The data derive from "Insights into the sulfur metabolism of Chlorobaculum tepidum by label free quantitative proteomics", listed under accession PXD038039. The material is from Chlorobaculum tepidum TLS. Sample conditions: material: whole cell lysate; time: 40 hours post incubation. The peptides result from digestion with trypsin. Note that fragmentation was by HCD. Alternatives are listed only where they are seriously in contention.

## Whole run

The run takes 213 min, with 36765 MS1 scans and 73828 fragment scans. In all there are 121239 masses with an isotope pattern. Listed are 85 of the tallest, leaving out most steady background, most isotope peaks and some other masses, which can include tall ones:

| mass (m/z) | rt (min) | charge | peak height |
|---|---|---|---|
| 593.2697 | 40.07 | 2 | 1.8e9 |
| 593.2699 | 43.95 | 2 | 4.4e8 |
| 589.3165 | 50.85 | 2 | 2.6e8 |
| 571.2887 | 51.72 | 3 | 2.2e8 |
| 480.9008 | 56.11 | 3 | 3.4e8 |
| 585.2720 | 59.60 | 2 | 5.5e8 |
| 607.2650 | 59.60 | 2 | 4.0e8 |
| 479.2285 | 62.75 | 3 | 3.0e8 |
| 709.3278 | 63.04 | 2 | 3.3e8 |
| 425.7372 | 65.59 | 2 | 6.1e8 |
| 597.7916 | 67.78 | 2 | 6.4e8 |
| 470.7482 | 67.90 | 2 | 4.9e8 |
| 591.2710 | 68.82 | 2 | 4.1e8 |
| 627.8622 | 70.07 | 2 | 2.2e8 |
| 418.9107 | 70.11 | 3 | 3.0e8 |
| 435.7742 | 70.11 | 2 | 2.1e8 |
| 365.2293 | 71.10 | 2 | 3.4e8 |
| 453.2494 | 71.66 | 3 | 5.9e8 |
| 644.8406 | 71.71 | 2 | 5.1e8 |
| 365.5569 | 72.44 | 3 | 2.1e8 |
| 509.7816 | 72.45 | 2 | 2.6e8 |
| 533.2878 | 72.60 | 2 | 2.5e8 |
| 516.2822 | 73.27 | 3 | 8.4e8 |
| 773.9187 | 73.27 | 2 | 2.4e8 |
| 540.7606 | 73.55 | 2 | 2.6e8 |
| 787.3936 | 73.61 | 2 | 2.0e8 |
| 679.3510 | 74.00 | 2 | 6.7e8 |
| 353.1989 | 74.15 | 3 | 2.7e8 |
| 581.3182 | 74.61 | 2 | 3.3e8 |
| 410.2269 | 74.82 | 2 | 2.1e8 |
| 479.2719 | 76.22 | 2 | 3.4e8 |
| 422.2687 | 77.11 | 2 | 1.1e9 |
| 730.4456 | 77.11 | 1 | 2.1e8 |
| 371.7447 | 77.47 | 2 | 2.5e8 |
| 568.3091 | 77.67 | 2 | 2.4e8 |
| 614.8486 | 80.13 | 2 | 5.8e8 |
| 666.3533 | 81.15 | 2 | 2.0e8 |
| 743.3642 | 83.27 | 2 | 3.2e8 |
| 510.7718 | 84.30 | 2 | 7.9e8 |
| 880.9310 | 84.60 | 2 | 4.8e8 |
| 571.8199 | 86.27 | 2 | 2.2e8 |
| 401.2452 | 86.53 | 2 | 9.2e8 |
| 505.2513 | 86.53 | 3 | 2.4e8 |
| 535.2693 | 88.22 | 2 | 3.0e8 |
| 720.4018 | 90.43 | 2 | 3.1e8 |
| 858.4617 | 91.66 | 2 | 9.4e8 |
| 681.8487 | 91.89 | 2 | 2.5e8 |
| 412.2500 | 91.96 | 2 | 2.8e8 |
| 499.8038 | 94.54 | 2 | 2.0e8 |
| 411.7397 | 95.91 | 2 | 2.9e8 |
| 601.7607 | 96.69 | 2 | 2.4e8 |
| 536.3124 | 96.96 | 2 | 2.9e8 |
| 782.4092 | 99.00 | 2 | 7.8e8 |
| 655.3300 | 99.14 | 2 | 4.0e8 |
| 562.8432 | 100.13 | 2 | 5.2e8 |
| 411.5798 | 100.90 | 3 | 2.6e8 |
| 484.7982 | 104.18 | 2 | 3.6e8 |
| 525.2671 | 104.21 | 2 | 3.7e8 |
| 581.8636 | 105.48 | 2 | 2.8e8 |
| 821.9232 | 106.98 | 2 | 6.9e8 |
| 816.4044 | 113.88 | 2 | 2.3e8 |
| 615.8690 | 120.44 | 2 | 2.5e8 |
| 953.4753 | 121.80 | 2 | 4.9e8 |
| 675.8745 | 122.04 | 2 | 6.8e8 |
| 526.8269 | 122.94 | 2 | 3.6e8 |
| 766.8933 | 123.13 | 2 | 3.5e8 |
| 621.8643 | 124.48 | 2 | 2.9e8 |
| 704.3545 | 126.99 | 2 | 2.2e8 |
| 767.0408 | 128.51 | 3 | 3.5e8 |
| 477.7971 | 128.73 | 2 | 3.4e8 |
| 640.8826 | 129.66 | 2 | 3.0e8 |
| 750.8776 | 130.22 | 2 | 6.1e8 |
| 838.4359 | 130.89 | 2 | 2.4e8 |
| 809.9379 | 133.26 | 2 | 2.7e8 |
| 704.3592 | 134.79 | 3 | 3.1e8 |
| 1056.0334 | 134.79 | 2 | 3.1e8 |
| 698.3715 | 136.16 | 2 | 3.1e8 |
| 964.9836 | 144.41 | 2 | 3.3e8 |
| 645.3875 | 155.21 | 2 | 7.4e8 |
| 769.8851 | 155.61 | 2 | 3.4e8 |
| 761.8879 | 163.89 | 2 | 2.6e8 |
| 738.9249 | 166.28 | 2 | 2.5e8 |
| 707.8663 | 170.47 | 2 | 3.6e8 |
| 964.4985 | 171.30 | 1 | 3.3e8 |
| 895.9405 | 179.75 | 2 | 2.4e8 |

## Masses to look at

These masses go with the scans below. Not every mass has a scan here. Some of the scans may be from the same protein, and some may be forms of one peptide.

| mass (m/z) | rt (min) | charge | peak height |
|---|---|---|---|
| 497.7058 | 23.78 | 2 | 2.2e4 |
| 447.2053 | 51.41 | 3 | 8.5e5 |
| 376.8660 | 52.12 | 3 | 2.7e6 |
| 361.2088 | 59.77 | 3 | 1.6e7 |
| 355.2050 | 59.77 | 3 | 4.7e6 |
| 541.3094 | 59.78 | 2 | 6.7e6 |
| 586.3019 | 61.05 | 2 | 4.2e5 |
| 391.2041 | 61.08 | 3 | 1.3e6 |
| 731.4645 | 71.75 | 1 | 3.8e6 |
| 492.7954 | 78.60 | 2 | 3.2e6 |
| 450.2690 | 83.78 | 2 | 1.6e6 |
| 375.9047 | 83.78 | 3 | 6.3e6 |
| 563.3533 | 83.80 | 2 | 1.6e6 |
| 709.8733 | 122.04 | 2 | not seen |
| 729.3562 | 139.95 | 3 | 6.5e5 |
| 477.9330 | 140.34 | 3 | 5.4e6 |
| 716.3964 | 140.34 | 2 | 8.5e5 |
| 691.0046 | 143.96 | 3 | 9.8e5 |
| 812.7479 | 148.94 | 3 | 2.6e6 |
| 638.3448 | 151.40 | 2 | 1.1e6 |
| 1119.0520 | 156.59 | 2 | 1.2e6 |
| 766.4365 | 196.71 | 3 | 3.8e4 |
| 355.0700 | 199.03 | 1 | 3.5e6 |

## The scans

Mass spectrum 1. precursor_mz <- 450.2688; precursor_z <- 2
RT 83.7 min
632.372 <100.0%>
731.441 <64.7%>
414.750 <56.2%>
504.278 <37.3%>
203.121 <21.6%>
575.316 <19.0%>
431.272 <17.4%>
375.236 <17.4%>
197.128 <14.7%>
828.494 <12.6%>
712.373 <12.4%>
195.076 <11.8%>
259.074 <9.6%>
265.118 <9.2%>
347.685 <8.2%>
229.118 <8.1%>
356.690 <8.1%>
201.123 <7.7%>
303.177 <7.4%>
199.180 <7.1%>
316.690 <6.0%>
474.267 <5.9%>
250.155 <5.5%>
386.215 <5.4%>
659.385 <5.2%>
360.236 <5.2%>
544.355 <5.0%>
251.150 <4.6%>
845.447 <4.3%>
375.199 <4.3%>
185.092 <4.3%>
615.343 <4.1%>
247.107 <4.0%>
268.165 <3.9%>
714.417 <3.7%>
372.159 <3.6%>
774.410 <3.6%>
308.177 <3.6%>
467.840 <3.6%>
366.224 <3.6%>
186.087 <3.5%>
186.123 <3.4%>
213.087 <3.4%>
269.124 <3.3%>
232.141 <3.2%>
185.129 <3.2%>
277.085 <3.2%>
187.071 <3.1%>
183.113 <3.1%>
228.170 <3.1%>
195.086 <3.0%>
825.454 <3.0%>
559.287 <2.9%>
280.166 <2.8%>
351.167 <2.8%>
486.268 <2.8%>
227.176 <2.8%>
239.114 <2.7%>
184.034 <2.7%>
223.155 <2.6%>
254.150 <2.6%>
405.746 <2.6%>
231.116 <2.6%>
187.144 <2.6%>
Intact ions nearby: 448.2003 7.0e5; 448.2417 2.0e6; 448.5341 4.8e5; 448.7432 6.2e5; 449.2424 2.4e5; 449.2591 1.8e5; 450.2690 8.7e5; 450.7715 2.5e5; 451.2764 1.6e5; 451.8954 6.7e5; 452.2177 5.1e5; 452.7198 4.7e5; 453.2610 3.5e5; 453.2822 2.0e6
Assignments: 375.24 y3+; 504.28 y4+; 632.37 y5+; 316.69 y5++; 731.44 y6+; 366.22 y6++; 828.49 y7+; 414.75 y7++; 268.17 b3+; 486.27 y4-H2O+; 615.34 y5-NH3+; 308.18 y5-NH3++; 714.42 y6-NH3+; 405.75 y7-H2O++; 250.16 b3-H2O+; 254.15 b5-H2O++; 183.11 internal SL-H2O; 197.13 internal PV; 201.12 internal SL; 228.17 internal VK
Likeliest peptide: APVKESLR
Chance of being right: 99%
Other candidates: none
Source protein: Glycosyl transferase, group 1 family protein (CT0839, Q8KE51)

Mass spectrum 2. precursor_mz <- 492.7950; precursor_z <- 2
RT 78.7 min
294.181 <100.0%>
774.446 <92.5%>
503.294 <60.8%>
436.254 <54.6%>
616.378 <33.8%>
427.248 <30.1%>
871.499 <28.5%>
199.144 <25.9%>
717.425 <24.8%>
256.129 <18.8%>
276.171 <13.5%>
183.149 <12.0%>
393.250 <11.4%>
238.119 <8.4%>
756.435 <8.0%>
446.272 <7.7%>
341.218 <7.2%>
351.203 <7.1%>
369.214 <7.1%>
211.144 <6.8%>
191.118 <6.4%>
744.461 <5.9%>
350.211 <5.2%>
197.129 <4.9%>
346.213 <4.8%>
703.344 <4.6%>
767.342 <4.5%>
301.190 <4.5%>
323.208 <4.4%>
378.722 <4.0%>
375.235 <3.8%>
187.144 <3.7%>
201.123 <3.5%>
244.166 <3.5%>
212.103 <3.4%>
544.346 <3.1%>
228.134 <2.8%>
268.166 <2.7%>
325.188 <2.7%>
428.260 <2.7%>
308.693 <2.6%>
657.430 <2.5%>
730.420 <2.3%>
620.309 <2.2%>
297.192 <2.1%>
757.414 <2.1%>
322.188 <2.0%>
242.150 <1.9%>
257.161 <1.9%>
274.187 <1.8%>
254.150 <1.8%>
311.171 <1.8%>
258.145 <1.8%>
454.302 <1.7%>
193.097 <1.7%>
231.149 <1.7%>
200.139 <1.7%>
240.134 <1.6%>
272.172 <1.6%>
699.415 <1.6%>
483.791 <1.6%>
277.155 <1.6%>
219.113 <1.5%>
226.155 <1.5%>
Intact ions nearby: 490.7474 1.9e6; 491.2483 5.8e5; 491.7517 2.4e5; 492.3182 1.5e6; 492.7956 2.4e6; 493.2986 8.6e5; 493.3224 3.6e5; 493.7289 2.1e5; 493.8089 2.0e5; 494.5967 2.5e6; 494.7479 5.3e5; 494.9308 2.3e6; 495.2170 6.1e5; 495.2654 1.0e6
Assignments: 274.19 y2+; 375.24 y3+; 446.27 y4+; 503.29 y5+; 616.38 y6+; 308.69 y6++; 717.43 y7+; 774.45 y8+; 871.50 y9+; 436.25 y9++; 211.14 b2+; 268.17 b3+; 369.21 b4+; 257.16 y2-NH3+; 428.26 y4-H2O+; 699.42 y7-H2O+; 350.21 y7-H2O++; 756.44 y8-H2O+; 757.41 y8-NH3+; 378.72 y8-H2O++; 427.25 y9-H2O++; 351.20 b4-H2O+; 183.15 a2+; 341.22 a4+; 483.79 precursor-H2O++; 201.12 internal TV; 238.12 internal PGT-H2O; 242.15 internal IGA; 256.13 internal PGT
Likeliest peptide: LPGTIGATVR
Chance of being right: 99%
Other candidates: none
Source protein: UDP-N-acetylenolpyruvoylglucosamine reductase (murB, Q8KD27)

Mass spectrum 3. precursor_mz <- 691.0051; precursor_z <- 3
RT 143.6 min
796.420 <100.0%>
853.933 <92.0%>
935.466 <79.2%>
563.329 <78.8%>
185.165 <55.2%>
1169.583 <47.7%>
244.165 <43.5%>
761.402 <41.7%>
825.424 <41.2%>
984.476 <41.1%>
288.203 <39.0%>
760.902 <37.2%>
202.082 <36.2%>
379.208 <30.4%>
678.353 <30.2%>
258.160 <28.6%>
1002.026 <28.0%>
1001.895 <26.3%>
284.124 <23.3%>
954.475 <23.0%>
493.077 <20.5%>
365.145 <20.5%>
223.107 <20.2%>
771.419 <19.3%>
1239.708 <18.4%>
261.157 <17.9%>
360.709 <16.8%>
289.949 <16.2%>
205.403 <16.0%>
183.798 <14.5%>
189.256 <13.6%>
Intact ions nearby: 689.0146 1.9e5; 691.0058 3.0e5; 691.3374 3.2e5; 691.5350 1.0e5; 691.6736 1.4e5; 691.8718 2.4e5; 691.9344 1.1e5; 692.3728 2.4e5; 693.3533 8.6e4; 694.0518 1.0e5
Assignments: 379.21 y3+; 563.33 y5+; 678.35 y6+; 825.42 y7+; 760.90 y14++; 796.42 y15++; 853.93 y16++; 935.47 y17++; 202.08 b2+; 365.15 b3+; 261.16 internal IF; 761.40 y14++ isotope
Likeliest peptide: NSYDAGRPSGQIFDALGFR
Chance of being right: 90%
Other candidates: none
Source protein: UDP-N-acetylenolpyruvoylglucosamine reductase (murB, Q8KD27)

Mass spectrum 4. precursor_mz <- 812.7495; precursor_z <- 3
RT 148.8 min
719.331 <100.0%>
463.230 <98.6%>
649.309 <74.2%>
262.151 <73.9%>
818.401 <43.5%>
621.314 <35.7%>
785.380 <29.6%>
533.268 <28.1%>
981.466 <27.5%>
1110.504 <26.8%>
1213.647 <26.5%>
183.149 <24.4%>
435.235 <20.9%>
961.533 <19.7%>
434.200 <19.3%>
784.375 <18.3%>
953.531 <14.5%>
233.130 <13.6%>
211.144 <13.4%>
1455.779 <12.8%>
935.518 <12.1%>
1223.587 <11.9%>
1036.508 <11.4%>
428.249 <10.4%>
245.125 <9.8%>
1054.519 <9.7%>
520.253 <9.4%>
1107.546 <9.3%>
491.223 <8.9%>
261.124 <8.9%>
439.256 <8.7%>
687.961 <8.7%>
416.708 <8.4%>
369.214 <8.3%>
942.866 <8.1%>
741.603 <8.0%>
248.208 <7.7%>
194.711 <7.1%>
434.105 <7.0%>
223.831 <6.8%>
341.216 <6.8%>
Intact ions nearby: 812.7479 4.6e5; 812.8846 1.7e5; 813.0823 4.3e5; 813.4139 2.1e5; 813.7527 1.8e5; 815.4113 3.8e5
Assignments: 262.15 y2+; 434.20 y4+; 533.27 y5+; 719.33 y7+; 818.40 y8+; 981.47 y9+; 1110.50 y10+; 1223.59 y11+; 428.25 b4+; 953.53 b9+; 1213.65 b11+; 1455.78 b13+; 245.13 y2-NH3+; 935.52 b9-H2O+; 183.15 internal PL-CO; 211.14 internal PL; 233.13 internal PY-CO; 261.12 internal PY; 439.26 internal VEPL
Likeliest peptide: AKVEPLLDSPYIEYVGEVGDSR
Chance of being right: 90%
Other candidates: none
Source protein: Glycosyl transferase, group 1 family protein (CT0839, Q8KE51)

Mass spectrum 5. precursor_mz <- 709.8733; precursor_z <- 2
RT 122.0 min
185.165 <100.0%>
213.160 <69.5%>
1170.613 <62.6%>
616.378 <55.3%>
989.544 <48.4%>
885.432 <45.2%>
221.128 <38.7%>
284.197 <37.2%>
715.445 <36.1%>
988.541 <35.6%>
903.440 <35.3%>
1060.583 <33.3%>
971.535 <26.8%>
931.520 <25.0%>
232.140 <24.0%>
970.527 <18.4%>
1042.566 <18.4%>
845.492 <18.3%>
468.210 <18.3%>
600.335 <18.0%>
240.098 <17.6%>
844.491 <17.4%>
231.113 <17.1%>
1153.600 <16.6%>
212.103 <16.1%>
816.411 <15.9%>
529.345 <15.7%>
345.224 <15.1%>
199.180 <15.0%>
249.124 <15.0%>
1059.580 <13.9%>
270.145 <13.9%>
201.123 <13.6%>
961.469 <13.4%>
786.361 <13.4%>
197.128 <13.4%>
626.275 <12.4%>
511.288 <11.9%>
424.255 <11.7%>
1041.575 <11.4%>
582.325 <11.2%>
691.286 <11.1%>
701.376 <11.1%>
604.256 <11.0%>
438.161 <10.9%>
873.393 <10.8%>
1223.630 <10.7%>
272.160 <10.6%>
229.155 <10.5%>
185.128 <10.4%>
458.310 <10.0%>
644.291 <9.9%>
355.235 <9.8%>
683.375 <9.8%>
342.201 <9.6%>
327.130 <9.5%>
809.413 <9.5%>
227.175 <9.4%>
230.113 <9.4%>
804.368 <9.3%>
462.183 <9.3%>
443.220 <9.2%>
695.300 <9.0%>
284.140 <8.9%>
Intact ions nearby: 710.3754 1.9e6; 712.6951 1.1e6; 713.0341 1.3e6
Assignments: 229.16 y2+; 213.16 b2+; 284.20 b3+; 355.24 b4+; 600.34 b7+; 701.38 b8+; 816.41 b9+; 903.44 b10+; 424.26 b5-H2O+; 511.29 b6-H2O+; 582.33 b7-H2O+; 683.38 b8-H2O+; 885.43 b10-H2O+; 185.17 a2+; 212.10 internal AAS-H2O; 230.11 internal AAS
Likeliest peptide: VIAASSATDSLSSLP
Chance of being right: 99%
Other candidates: none
Source protein: Glycosyl transferase, group 1 family protein (CT0839, Q8KE51)

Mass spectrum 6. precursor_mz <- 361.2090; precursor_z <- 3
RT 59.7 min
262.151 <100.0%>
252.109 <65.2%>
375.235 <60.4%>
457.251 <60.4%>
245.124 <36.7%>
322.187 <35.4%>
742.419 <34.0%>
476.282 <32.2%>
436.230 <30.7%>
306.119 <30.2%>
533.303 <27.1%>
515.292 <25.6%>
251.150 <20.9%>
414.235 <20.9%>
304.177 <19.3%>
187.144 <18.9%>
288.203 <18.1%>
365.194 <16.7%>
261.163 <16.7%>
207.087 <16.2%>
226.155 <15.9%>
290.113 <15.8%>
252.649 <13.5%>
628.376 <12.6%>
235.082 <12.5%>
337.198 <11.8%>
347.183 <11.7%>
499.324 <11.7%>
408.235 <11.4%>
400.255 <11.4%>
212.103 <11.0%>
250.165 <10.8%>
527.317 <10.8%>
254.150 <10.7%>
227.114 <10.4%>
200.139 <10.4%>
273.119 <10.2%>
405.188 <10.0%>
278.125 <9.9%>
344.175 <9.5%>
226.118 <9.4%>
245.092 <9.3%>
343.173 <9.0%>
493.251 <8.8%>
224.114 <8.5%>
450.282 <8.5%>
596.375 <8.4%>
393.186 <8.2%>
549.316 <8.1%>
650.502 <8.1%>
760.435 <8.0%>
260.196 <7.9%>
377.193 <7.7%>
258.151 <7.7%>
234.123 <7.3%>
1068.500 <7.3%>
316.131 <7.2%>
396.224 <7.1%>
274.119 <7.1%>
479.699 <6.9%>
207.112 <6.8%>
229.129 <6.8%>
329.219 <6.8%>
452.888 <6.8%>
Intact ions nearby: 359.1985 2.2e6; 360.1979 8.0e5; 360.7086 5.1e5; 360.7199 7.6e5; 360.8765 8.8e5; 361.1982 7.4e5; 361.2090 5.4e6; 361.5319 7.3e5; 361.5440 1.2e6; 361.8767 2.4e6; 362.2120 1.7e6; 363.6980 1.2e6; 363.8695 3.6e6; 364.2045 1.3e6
Assignments: 262.15 y2+; 375.24 y3+; 476.28 y4+; 533.30 y5+; 760.44 y7+; 254.15 y7+++; 322.19 b3+; 436.23 b4+; 549.32 b5+; 245.12 y2-NH3+; 515.29 y5-H2O+; 258.15 y5-H2O++; 628.38 y6-H2O+; 742.42 y7-H2O+; 304.18 b3-H2O+; 408.24 a4+; 365.19 internal IHN
Likeliest peptide: AIHNIGTISR
Chance of being right: 99%
Other candidates: none
Source protein: Glycosyl transferase, group 1 family protein (CT0839, Q8KE51)

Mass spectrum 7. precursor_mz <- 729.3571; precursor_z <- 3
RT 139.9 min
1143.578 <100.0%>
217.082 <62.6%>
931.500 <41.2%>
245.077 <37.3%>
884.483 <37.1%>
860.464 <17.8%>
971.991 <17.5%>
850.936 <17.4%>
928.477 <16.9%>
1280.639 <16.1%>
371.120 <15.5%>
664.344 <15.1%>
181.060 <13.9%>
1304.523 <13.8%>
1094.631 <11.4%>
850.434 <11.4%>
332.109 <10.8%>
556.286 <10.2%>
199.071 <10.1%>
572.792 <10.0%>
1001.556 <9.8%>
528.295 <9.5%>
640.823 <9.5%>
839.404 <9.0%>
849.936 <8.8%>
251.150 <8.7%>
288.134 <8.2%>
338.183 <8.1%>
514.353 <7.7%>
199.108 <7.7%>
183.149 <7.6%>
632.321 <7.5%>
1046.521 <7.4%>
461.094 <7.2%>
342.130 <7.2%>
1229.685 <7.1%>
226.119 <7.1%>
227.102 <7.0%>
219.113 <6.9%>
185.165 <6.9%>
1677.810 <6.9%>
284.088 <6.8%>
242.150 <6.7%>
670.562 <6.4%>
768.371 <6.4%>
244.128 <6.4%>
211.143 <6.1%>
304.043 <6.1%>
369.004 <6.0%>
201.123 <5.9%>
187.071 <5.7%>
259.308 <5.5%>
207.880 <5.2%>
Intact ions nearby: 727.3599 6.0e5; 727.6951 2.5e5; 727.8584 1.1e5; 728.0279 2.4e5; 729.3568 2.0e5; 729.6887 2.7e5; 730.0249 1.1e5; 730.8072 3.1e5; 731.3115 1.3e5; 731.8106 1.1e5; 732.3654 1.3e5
Assignments: 664.34 y6+; 860.46 y8+; 931.50 y9+; 1046.52 y10+; 1143.58 y11+; 1280.64 y12+; 640.82 y12++; 849.94 y16++; 245.08 b2+; 332.11 b3+; 371.12 b4-H2O+; 217.08 a2+; 187.07 internal DA; 201.12 internal SL; 219.11 internal AF; 226.12 internal SGV-H2O; 244.13 internal SGV; 251.15 internal LH; 338.18 internal SLH; 850.43 y16++ isotope; 850.94 y16++ 2nd isotope
Likeliest peptide: DESGVAFSLHPDAPVGAFVDR
Chance of being right: 90%
Other candidates: none
Source protein: UDP-N-acetylenolpyruvoylglucosamine reductase (murB, Q8KD27)

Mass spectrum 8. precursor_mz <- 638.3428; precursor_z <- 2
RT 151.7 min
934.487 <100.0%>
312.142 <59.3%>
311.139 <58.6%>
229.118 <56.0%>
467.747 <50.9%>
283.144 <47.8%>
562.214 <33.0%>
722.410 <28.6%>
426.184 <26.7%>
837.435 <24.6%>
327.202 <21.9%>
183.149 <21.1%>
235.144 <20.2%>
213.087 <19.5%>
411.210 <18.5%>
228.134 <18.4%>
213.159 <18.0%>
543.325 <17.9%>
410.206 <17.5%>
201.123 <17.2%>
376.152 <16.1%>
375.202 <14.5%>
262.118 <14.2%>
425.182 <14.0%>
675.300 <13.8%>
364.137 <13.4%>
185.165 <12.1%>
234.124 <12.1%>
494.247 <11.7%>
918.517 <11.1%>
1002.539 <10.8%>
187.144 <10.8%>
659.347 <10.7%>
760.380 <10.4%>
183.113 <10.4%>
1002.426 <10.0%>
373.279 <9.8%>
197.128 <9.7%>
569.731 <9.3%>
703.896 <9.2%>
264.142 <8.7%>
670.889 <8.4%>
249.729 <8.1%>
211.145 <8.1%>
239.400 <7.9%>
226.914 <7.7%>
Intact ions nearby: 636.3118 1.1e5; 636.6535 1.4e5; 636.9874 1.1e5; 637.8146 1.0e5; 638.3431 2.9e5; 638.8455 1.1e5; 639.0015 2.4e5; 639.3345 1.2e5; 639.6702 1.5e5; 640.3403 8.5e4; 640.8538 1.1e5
Assignments: 373.28 y3+; 722.41 y6+; 837.44 y7+; 934.49 y8+; 467.75 y8++; 229.12 b2+; 201.12 a2+; 376.15 internal PDY; 562.21 internal PDYAD; 675.30 internal PDYADI
Likeliest peptide: LDLPDYADILK
Chance of being right: 98%
Other candidates: none
Source protein: Glycosyl transferase, group 1 family protein (CT0839, Q8KE51)

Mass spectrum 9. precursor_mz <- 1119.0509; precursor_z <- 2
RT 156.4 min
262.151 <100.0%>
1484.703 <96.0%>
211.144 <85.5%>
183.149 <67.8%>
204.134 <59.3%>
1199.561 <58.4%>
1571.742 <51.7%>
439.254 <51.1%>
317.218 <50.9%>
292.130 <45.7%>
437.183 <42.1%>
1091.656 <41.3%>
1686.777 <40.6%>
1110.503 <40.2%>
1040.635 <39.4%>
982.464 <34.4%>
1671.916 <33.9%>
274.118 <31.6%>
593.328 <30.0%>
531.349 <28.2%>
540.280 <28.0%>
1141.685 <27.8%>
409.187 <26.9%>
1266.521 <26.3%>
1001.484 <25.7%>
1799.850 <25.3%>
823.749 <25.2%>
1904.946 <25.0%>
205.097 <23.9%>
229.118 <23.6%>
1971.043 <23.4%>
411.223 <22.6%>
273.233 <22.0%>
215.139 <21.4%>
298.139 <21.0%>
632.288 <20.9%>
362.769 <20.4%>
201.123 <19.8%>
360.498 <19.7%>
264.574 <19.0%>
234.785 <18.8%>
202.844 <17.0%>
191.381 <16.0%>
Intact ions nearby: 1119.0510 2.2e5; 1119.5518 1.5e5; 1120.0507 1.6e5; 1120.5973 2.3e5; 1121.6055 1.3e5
Assignments: 262.15 y2+; 1110.50 y10+; 229.12 b2+; 439.25 b4+; 201.12 a2+
Likeliest peptide: VEPLLDSPYIEYVGEVGDSR
Chance of being right: 60%
Other candidates: something unlisted (prob. 40%)
Source protein: Glycosyl transferase, group 1 family protein (CT0839, Q8KE51), if the peptide is right

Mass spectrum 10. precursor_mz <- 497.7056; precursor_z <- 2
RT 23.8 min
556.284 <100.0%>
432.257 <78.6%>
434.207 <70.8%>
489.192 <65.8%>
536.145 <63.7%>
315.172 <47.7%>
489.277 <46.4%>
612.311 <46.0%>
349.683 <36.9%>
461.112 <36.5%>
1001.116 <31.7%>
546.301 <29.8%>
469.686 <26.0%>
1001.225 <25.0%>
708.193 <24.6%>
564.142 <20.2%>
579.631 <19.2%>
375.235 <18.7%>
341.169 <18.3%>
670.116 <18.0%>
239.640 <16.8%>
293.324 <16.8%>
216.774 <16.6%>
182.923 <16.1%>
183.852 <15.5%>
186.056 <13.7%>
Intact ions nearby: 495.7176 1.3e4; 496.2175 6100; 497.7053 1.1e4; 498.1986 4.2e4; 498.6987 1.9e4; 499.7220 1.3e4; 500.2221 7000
Assignments: none
Likeliest peptide: unassigned

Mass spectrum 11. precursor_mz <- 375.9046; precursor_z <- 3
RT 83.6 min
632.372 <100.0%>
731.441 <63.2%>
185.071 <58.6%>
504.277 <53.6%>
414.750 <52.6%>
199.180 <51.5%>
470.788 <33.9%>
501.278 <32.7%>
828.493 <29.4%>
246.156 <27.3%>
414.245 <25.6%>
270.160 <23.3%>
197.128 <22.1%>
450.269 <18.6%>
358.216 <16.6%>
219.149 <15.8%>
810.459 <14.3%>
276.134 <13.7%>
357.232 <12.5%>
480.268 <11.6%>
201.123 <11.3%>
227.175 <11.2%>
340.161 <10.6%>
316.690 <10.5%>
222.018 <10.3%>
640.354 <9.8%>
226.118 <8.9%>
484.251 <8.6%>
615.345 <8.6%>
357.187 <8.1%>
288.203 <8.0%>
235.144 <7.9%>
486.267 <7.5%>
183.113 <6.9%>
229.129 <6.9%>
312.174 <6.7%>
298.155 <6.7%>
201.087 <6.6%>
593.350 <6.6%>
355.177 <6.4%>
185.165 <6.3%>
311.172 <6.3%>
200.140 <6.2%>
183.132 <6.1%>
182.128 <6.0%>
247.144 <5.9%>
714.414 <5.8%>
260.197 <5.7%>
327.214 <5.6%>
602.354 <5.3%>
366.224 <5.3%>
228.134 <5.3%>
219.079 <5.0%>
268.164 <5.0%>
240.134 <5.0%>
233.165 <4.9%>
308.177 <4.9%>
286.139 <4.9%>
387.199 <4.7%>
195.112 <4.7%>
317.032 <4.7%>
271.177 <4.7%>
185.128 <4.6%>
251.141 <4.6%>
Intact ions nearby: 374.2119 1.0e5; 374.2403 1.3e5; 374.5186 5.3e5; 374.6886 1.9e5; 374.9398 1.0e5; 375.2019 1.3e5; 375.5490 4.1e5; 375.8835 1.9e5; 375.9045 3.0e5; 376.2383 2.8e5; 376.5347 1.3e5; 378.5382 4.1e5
Relative to scan 1, this peptide measures about 226.17 Da heavier. The two peak together, so the shorter may have broken off the longer in the ion source. Shared peaks include that scan's y4+, y5+, y5++, y6+, y6++, y7+ and y7++.
Assignments: 288.20 y2+; 504.28 y4+; 632.37 y5+; 316.69 y5++; 731.44 y6+; 366.22 y6++; 828.49 y7+; 414.75 y7++; 450.27 y8++; 227.18 b2+; 271.18 y2-NH3+; 486.27 y4-H2O+; 615.35 y5-NH3+; 308.18 y5-NH3++; 714.41 y6-NH3+; 199.18 a2+; 183.11 internal SL-H2O; 185.13 internal IA; 197.13 internal PV; 201.12 internal SL; 268.16 internal APV
Likeliest peptide: LIAPVKESLR
Chance of being right: 99%
Other candidates: none
Source protein: Glycosyl transferase, group 1 family protein (CT0839, Q8KE51)

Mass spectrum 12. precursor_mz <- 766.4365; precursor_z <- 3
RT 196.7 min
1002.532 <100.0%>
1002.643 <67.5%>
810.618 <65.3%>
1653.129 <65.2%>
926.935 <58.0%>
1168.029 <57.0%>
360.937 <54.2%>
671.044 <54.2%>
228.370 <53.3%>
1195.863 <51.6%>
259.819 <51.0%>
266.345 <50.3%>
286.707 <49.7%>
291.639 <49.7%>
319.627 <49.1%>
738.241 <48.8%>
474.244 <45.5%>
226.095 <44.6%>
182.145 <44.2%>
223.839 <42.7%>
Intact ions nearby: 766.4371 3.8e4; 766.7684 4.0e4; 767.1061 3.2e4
Assignments: none
Likeliest peptide: unassigned

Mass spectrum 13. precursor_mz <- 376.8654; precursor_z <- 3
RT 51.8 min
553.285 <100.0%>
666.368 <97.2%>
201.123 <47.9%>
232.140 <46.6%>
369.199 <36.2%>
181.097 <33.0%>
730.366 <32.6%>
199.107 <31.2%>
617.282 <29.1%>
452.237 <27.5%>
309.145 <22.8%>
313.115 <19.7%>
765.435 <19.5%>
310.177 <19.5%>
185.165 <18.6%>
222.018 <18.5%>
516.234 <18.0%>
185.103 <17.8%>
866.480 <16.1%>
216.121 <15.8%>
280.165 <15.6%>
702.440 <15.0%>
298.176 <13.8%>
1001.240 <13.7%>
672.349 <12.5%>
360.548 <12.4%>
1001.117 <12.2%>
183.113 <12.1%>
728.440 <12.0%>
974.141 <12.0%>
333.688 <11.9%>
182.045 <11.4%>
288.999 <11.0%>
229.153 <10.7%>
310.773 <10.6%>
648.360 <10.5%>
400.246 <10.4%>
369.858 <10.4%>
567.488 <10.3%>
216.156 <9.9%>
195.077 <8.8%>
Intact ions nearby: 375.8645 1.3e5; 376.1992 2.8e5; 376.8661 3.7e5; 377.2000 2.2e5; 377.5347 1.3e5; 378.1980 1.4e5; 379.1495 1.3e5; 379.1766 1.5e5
Assignments: 232.14 y2+; 369.20 y3+; 185.10 y3++; 516.23 y4+; 617.28 y5+; 309.15 y5++; 730.37 y6+; 199.11 b2+; 452.24 y4-CH4SO+; 553.29 y5-CH4SO+; 666.37 y6-CH4SO+; 765.44 y7-CH4SO+; 866.48 y8-CH4SO+; 181.10 b2-H2O+; 280.17 internal PTV-H2O; 298.18 internal PTV
Likeliest peptide: TPTVLTM(ox)HGR
Chance of being right: 95%
Other candidates: none
Source protein: Glycosyl transferase, group 1 family protein (CT0839, Q8KE51)

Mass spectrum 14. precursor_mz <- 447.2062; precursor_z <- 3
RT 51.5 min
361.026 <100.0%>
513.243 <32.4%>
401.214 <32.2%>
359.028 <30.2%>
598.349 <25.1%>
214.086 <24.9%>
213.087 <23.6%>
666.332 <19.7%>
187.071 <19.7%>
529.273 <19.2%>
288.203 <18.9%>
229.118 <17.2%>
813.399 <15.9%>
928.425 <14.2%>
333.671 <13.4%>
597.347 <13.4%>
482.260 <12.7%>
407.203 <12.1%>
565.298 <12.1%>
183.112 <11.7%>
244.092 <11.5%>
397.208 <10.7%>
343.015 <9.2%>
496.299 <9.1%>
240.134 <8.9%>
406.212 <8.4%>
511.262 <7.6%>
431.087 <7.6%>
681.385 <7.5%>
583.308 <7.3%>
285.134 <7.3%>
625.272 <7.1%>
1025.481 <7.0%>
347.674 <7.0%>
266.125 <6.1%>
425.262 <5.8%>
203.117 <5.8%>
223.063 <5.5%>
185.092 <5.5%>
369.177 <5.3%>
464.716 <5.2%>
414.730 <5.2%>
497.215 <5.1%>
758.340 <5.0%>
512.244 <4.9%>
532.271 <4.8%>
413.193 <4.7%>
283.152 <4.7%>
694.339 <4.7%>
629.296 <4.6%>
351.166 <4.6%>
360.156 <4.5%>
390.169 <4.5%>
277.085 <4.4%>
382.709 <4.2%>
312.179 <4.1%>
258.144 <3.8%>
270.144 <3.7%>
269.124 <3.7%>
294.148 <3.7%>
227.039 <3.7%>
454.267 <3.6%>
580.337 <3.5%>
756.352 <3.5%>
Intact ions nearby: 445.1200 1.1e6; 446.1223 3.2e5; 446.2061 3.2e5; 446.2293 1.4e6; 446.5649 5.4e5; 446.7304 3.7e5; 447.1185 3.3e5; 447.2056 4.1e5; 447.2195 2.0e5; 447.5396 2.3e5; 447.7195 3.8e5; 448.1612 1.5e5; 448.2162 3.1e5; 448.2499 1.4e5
Assignments: 401.21 y3+; 529.27 y4+; 666.33 y5+; 333.67 y5++; 813.40 y6+; 407.20 y6++; 928.43 y7+; 464.72 y7++; 1025.48 y8+; 513.24 y8++; 187.07 b2+; 244.09 b3+; 511.26 y4-H2O+; 512.24 y4-NH3+; 360.16 internal PDF; 413.19 internal FHQ; 497.22 internal PDFH; 625.27 internal PDFHQ
Likeliest peptide: GEGAPDFHQPER
Chance of being right: 99%
Other candidates: none
Source protein: UDP-N-acetylenolpyruvoylglucosamine reductase (murB, Q8KD27)

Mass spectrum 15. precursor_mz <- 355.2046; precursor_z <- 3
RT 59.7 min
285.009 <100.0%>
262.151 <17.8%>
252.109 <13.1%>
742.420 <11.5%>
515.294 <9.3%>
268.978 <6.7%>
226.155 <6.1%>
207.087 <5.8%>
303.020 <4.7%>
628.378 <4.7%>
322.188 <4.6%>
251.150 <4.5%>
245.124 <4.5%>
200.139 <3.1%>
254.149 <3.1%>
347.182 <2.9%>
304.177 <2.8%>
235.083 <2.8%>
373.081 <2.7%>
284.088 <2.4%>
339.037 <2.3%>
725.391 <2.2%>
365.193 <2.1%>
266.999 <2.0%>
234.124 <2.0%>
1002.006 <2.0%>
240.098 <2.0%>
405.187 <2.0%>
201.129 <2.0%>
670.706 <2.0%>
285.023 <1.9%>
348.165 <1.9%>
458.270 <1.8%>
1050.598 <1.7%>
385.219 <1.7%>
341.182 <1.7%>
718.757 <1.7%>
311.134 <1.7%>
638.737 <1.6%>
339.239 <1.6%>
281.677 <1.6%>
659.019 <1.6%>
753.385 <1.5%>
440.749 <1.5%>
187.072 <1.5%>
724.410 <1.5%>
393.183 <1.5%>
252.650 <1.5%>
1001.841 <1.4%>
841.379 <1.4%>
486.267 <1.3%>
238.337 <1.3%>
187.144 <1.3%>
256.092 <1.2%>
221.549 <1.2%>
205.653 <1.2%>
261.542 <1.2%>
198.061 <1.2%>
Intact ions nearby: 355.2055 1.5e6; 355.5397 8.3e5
Compared with scan 6, this peptide measures about 18.01 Da lighter. The peaks in common include that scan's b3+ and y2+. Shifted by that mass: that scan's y4+ to 458.27, y5+ to 515.29, y7+ to 742.42.
Assignments: 262.15 y2+; 458.27 y4+; 515.29 y5+; 628.38 y6+; 742.42 y7+; 322.19 b3+; 245.12 y2-NH3+; 724.41 y7-H2O+; 725.39 y7-NH3+; 304.18 b3-H2O+; 254.15 internal IGT(-h2o); 341.18 internal GT(-h2o)IS; 365.19 internal IHN
Likeliest peptide: AIHNIGT(-h2o)ISR
Chance of being right: 85%
Other candidates: something unlisted (prob. 15%)
Source protein: Glycosyl transferase, group 1 family protein (CT0839, Q8KE51)

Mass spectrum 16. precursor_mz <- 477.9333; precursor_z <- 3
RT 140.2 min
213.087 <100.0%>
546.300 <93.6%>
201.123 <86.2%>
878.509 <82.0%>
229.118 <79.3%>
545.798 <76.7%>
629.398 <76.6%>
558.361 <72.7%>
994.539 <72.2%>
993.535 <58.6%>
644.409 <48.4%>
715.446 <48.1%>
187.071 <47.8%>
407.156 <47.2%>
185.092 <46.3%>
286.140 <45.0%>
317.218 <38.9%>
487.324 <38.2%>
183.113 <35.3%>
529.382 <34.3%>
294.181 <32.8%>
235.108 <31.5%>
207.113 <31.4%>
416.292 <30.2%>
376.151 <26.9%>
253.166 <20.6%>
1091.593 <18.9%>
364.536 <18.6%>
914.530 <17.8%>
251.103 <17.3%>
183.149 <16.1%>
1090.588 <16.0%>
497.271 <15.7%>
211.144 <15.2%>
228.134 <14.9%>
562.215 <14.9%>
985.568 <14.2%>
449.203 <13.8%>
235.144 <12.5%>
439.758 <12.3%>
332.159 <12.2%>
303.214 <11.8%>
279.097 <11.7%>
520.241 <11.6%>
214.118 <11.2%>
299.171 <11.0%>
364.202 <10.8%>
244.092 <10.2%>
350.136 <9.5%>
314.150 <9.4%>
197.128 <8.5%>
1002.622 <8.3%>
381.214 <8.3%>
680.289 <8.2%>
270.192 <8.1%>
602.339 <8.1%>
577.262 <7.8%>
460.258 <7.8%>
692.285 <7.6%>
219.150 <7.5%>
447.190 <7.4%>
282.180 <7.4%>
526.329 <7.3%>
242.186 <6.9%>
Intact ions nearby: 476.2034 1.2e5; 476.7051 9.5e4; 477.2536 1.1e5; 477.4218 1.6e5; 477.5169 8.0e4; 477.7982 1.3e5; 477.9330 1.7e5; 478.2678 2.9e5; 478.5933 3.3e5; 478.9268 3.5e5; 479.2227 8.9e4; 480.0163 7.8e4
Relative to scan 8, this peptide measures about 156.11 Da heavier. Recurring here: scan 8's b2+. Moved by the same mass, divided by the ion's charge: scan 8's y3+ to 529.38 (y4+ here), y6+ to 878.51 (y7+ here), y7+ to 993.54 (y8+ here), y8+ to 1090.59 (y9+ here), y8++ to 545.80 (y9++ here).
Assignments: 303.21 y2+; 529.38 y4+; 644.41 y5+; 715.45 y6+; 878.51 y7+; 439.76 y7++; 993.54 y8+; 497.27 y8++; 1090.59 y9+; 545.80 y9++; 364.20 y9+++; 602.34 y10++; 229.12 b2+; 201.12 a2+; 350.14 internal DYA; 376.15 internal PDY; 447.19 internal PDYA; 562.22 internal PDYAD; 546.30 y9++ isotope; 994.54 y8+ isotope; 1091.59 y9+ isotope
Likeliest peptide: LDLPDYADILKR
Chance of being right: 99%
Other candidates: none
Source protein: Glycosyl transferase, group 1 family protein (CT0839, Q8KE51)

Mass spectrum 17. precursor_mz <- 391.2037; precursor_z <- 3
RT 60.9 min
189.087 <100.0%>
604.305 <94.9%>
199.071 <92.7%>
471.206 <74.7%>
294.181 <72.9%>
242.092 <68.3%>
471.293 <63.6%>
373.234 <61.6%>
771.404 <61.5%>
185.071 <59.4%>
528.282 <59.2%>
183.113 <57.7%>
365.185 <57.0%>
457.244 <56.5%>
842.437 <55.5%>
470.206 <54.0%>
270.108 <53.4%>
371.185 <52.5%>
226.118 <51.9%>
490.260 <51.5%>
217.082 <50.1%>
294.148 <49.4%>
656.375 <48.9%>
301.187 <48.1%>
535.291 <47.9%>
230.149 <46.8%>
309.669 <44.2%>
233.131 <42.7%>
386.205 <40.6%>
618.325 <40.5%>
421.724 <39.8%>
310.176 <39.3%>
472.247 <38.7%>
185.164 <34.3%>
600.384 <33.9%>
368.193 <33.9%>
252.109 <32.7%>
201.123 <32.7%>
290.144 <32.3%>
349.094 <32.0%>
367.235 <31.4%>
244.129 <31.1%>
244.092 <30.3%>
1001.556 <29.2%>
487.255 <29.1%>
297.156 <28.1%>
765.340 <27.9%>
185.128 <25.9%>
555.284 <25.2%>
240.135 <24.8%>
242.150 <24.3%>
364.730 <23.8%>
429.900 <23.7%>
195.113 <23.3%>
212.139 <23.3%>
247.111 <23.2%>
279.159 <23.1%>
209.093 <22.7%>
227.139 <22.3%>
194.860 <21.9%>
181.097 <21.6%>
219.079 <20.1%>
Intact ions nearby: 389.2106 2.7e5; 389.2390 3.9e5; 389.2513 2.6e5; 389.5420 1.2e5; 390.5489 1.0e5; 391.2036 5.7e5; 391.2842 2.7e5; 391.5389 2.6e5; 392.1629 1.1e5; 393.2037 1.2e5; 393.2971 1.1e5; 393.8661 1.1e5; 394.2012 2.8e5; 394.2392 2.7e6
Assignments: 294.18 y2+; 457.24 y3+; 528.28 y4+; 656.38 y5+; 771.40 y6+; 386.21 y6++; 842.44 y7+; 421.72 y7++; 472.25 y8++; 201.12 a2+
Likeliest peptide: IDTADKAYFK
Chance of being right: 99%
Other candidates: none
Source protein: Glycosyl transferase, group 1 family protein (CT0839, Q8KE51)

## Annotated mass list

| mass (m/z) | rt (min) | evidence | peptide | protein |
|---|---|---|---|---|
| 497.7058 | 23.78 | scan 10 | not assigned | - |
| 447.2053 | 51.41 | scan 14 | GEGAPDFHQPER | murB |
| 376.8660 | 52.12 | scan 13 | TPTVLTM(ox)HGR | Glycosyl transferase, group 1 family protein (Q8KE51) |
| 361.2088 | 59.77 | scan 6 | AIHNIGTISR | Glycosyl transferase, group 1 family protein (Q8KE51) |
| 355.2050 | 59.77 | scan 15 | AIHNIGT(-h2o)ISR | Glycosyl transferase, group 1 family protein (Q8KE51) |
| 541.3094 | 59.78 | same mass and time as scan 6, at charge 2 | AIHNIGTISR | Glycosyl transferase, group 1 family protein (Q8KE51) |
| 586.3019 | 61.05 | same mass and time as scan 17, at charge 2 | IDTADKAYFK | Glycosyl transferase, group 1 family protein (Q8KE51) |
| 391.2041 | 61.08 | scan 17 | IDTADKAYFK | Glycosyl transferase, group 1 family protein (Q8KE51) |
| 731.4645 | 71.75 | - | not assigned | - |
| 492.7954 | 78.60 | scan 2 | LPGTIGATVR | murB |
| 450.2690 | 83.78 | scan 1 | APVKESLR | Glycosyl transferase, group 1 family protein (Q8KE51) |
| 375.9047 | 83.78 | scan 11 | LIAPVKESLR | Glycosyl transferase, group 1 family protein (Q8KE51) |
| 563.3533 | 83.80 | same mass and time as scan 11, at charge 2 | LIAPVKESLR | Glycosyl transferase, group 1 family protein (Q8KE51) |
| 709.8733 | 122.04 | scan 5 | VIAASSATDSLSSLP | Glycosyl transferase, group 1 family protein (Q8KE51) |
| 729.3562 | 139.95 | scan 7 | DESGVAFSLHPDAPVGAFVDR | murB |
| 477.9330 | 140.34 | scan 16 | LDLPDYADILKR | Glycosyl transferase, group 1 family protein (Q8KE51) |
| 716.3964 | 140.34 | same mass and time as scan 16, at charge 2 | LDLPDYADILKR | Glycosyl transferase, group 1 family protein (Q8KE51) |
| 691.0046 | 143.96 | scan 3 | NSYDAGRPSGQIFDALGFR | murB |
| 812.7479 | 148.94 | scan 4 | AKVEPLLDSPYIEYVGEVGDSR | Glycosyl transferase, group 1 family protein (Q8KE51) |
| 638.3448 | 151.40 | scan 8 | LDLPDYADILK | Glycosyl transferase, group 1 family protein (Q8KE51) |
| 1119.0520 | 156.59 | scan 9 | VEPLLDSPYIEYVGEVGDSR (uncertain) | Glycosyl transferase, group 1 family protein (Q8KE51), if the peptide is right |
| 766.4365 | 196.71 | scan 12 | not assigned | - |
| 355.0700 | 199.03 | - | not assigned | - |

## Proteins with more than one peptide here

- Scans 1, 4, 5, 6, 8, 11, 13, 15, 16 and 17: 9 peptides of Glycosyl transferase, group 1 family protein (CT0839, Q8KE51). These scans cover residues 56-65, 112-133, 210-241, 306-315 and 342-356 of its 356 residues. Scan 9 may belong here too.
- Scans 2, 3, 7 and 14: 4 peptides of UDP-N-acetylenolpyruvoylglucosamine reductase (murB, Q8KD27). These scans cover residues 120-129, 223-241, 386-406 and 512-523 of its 530 residues.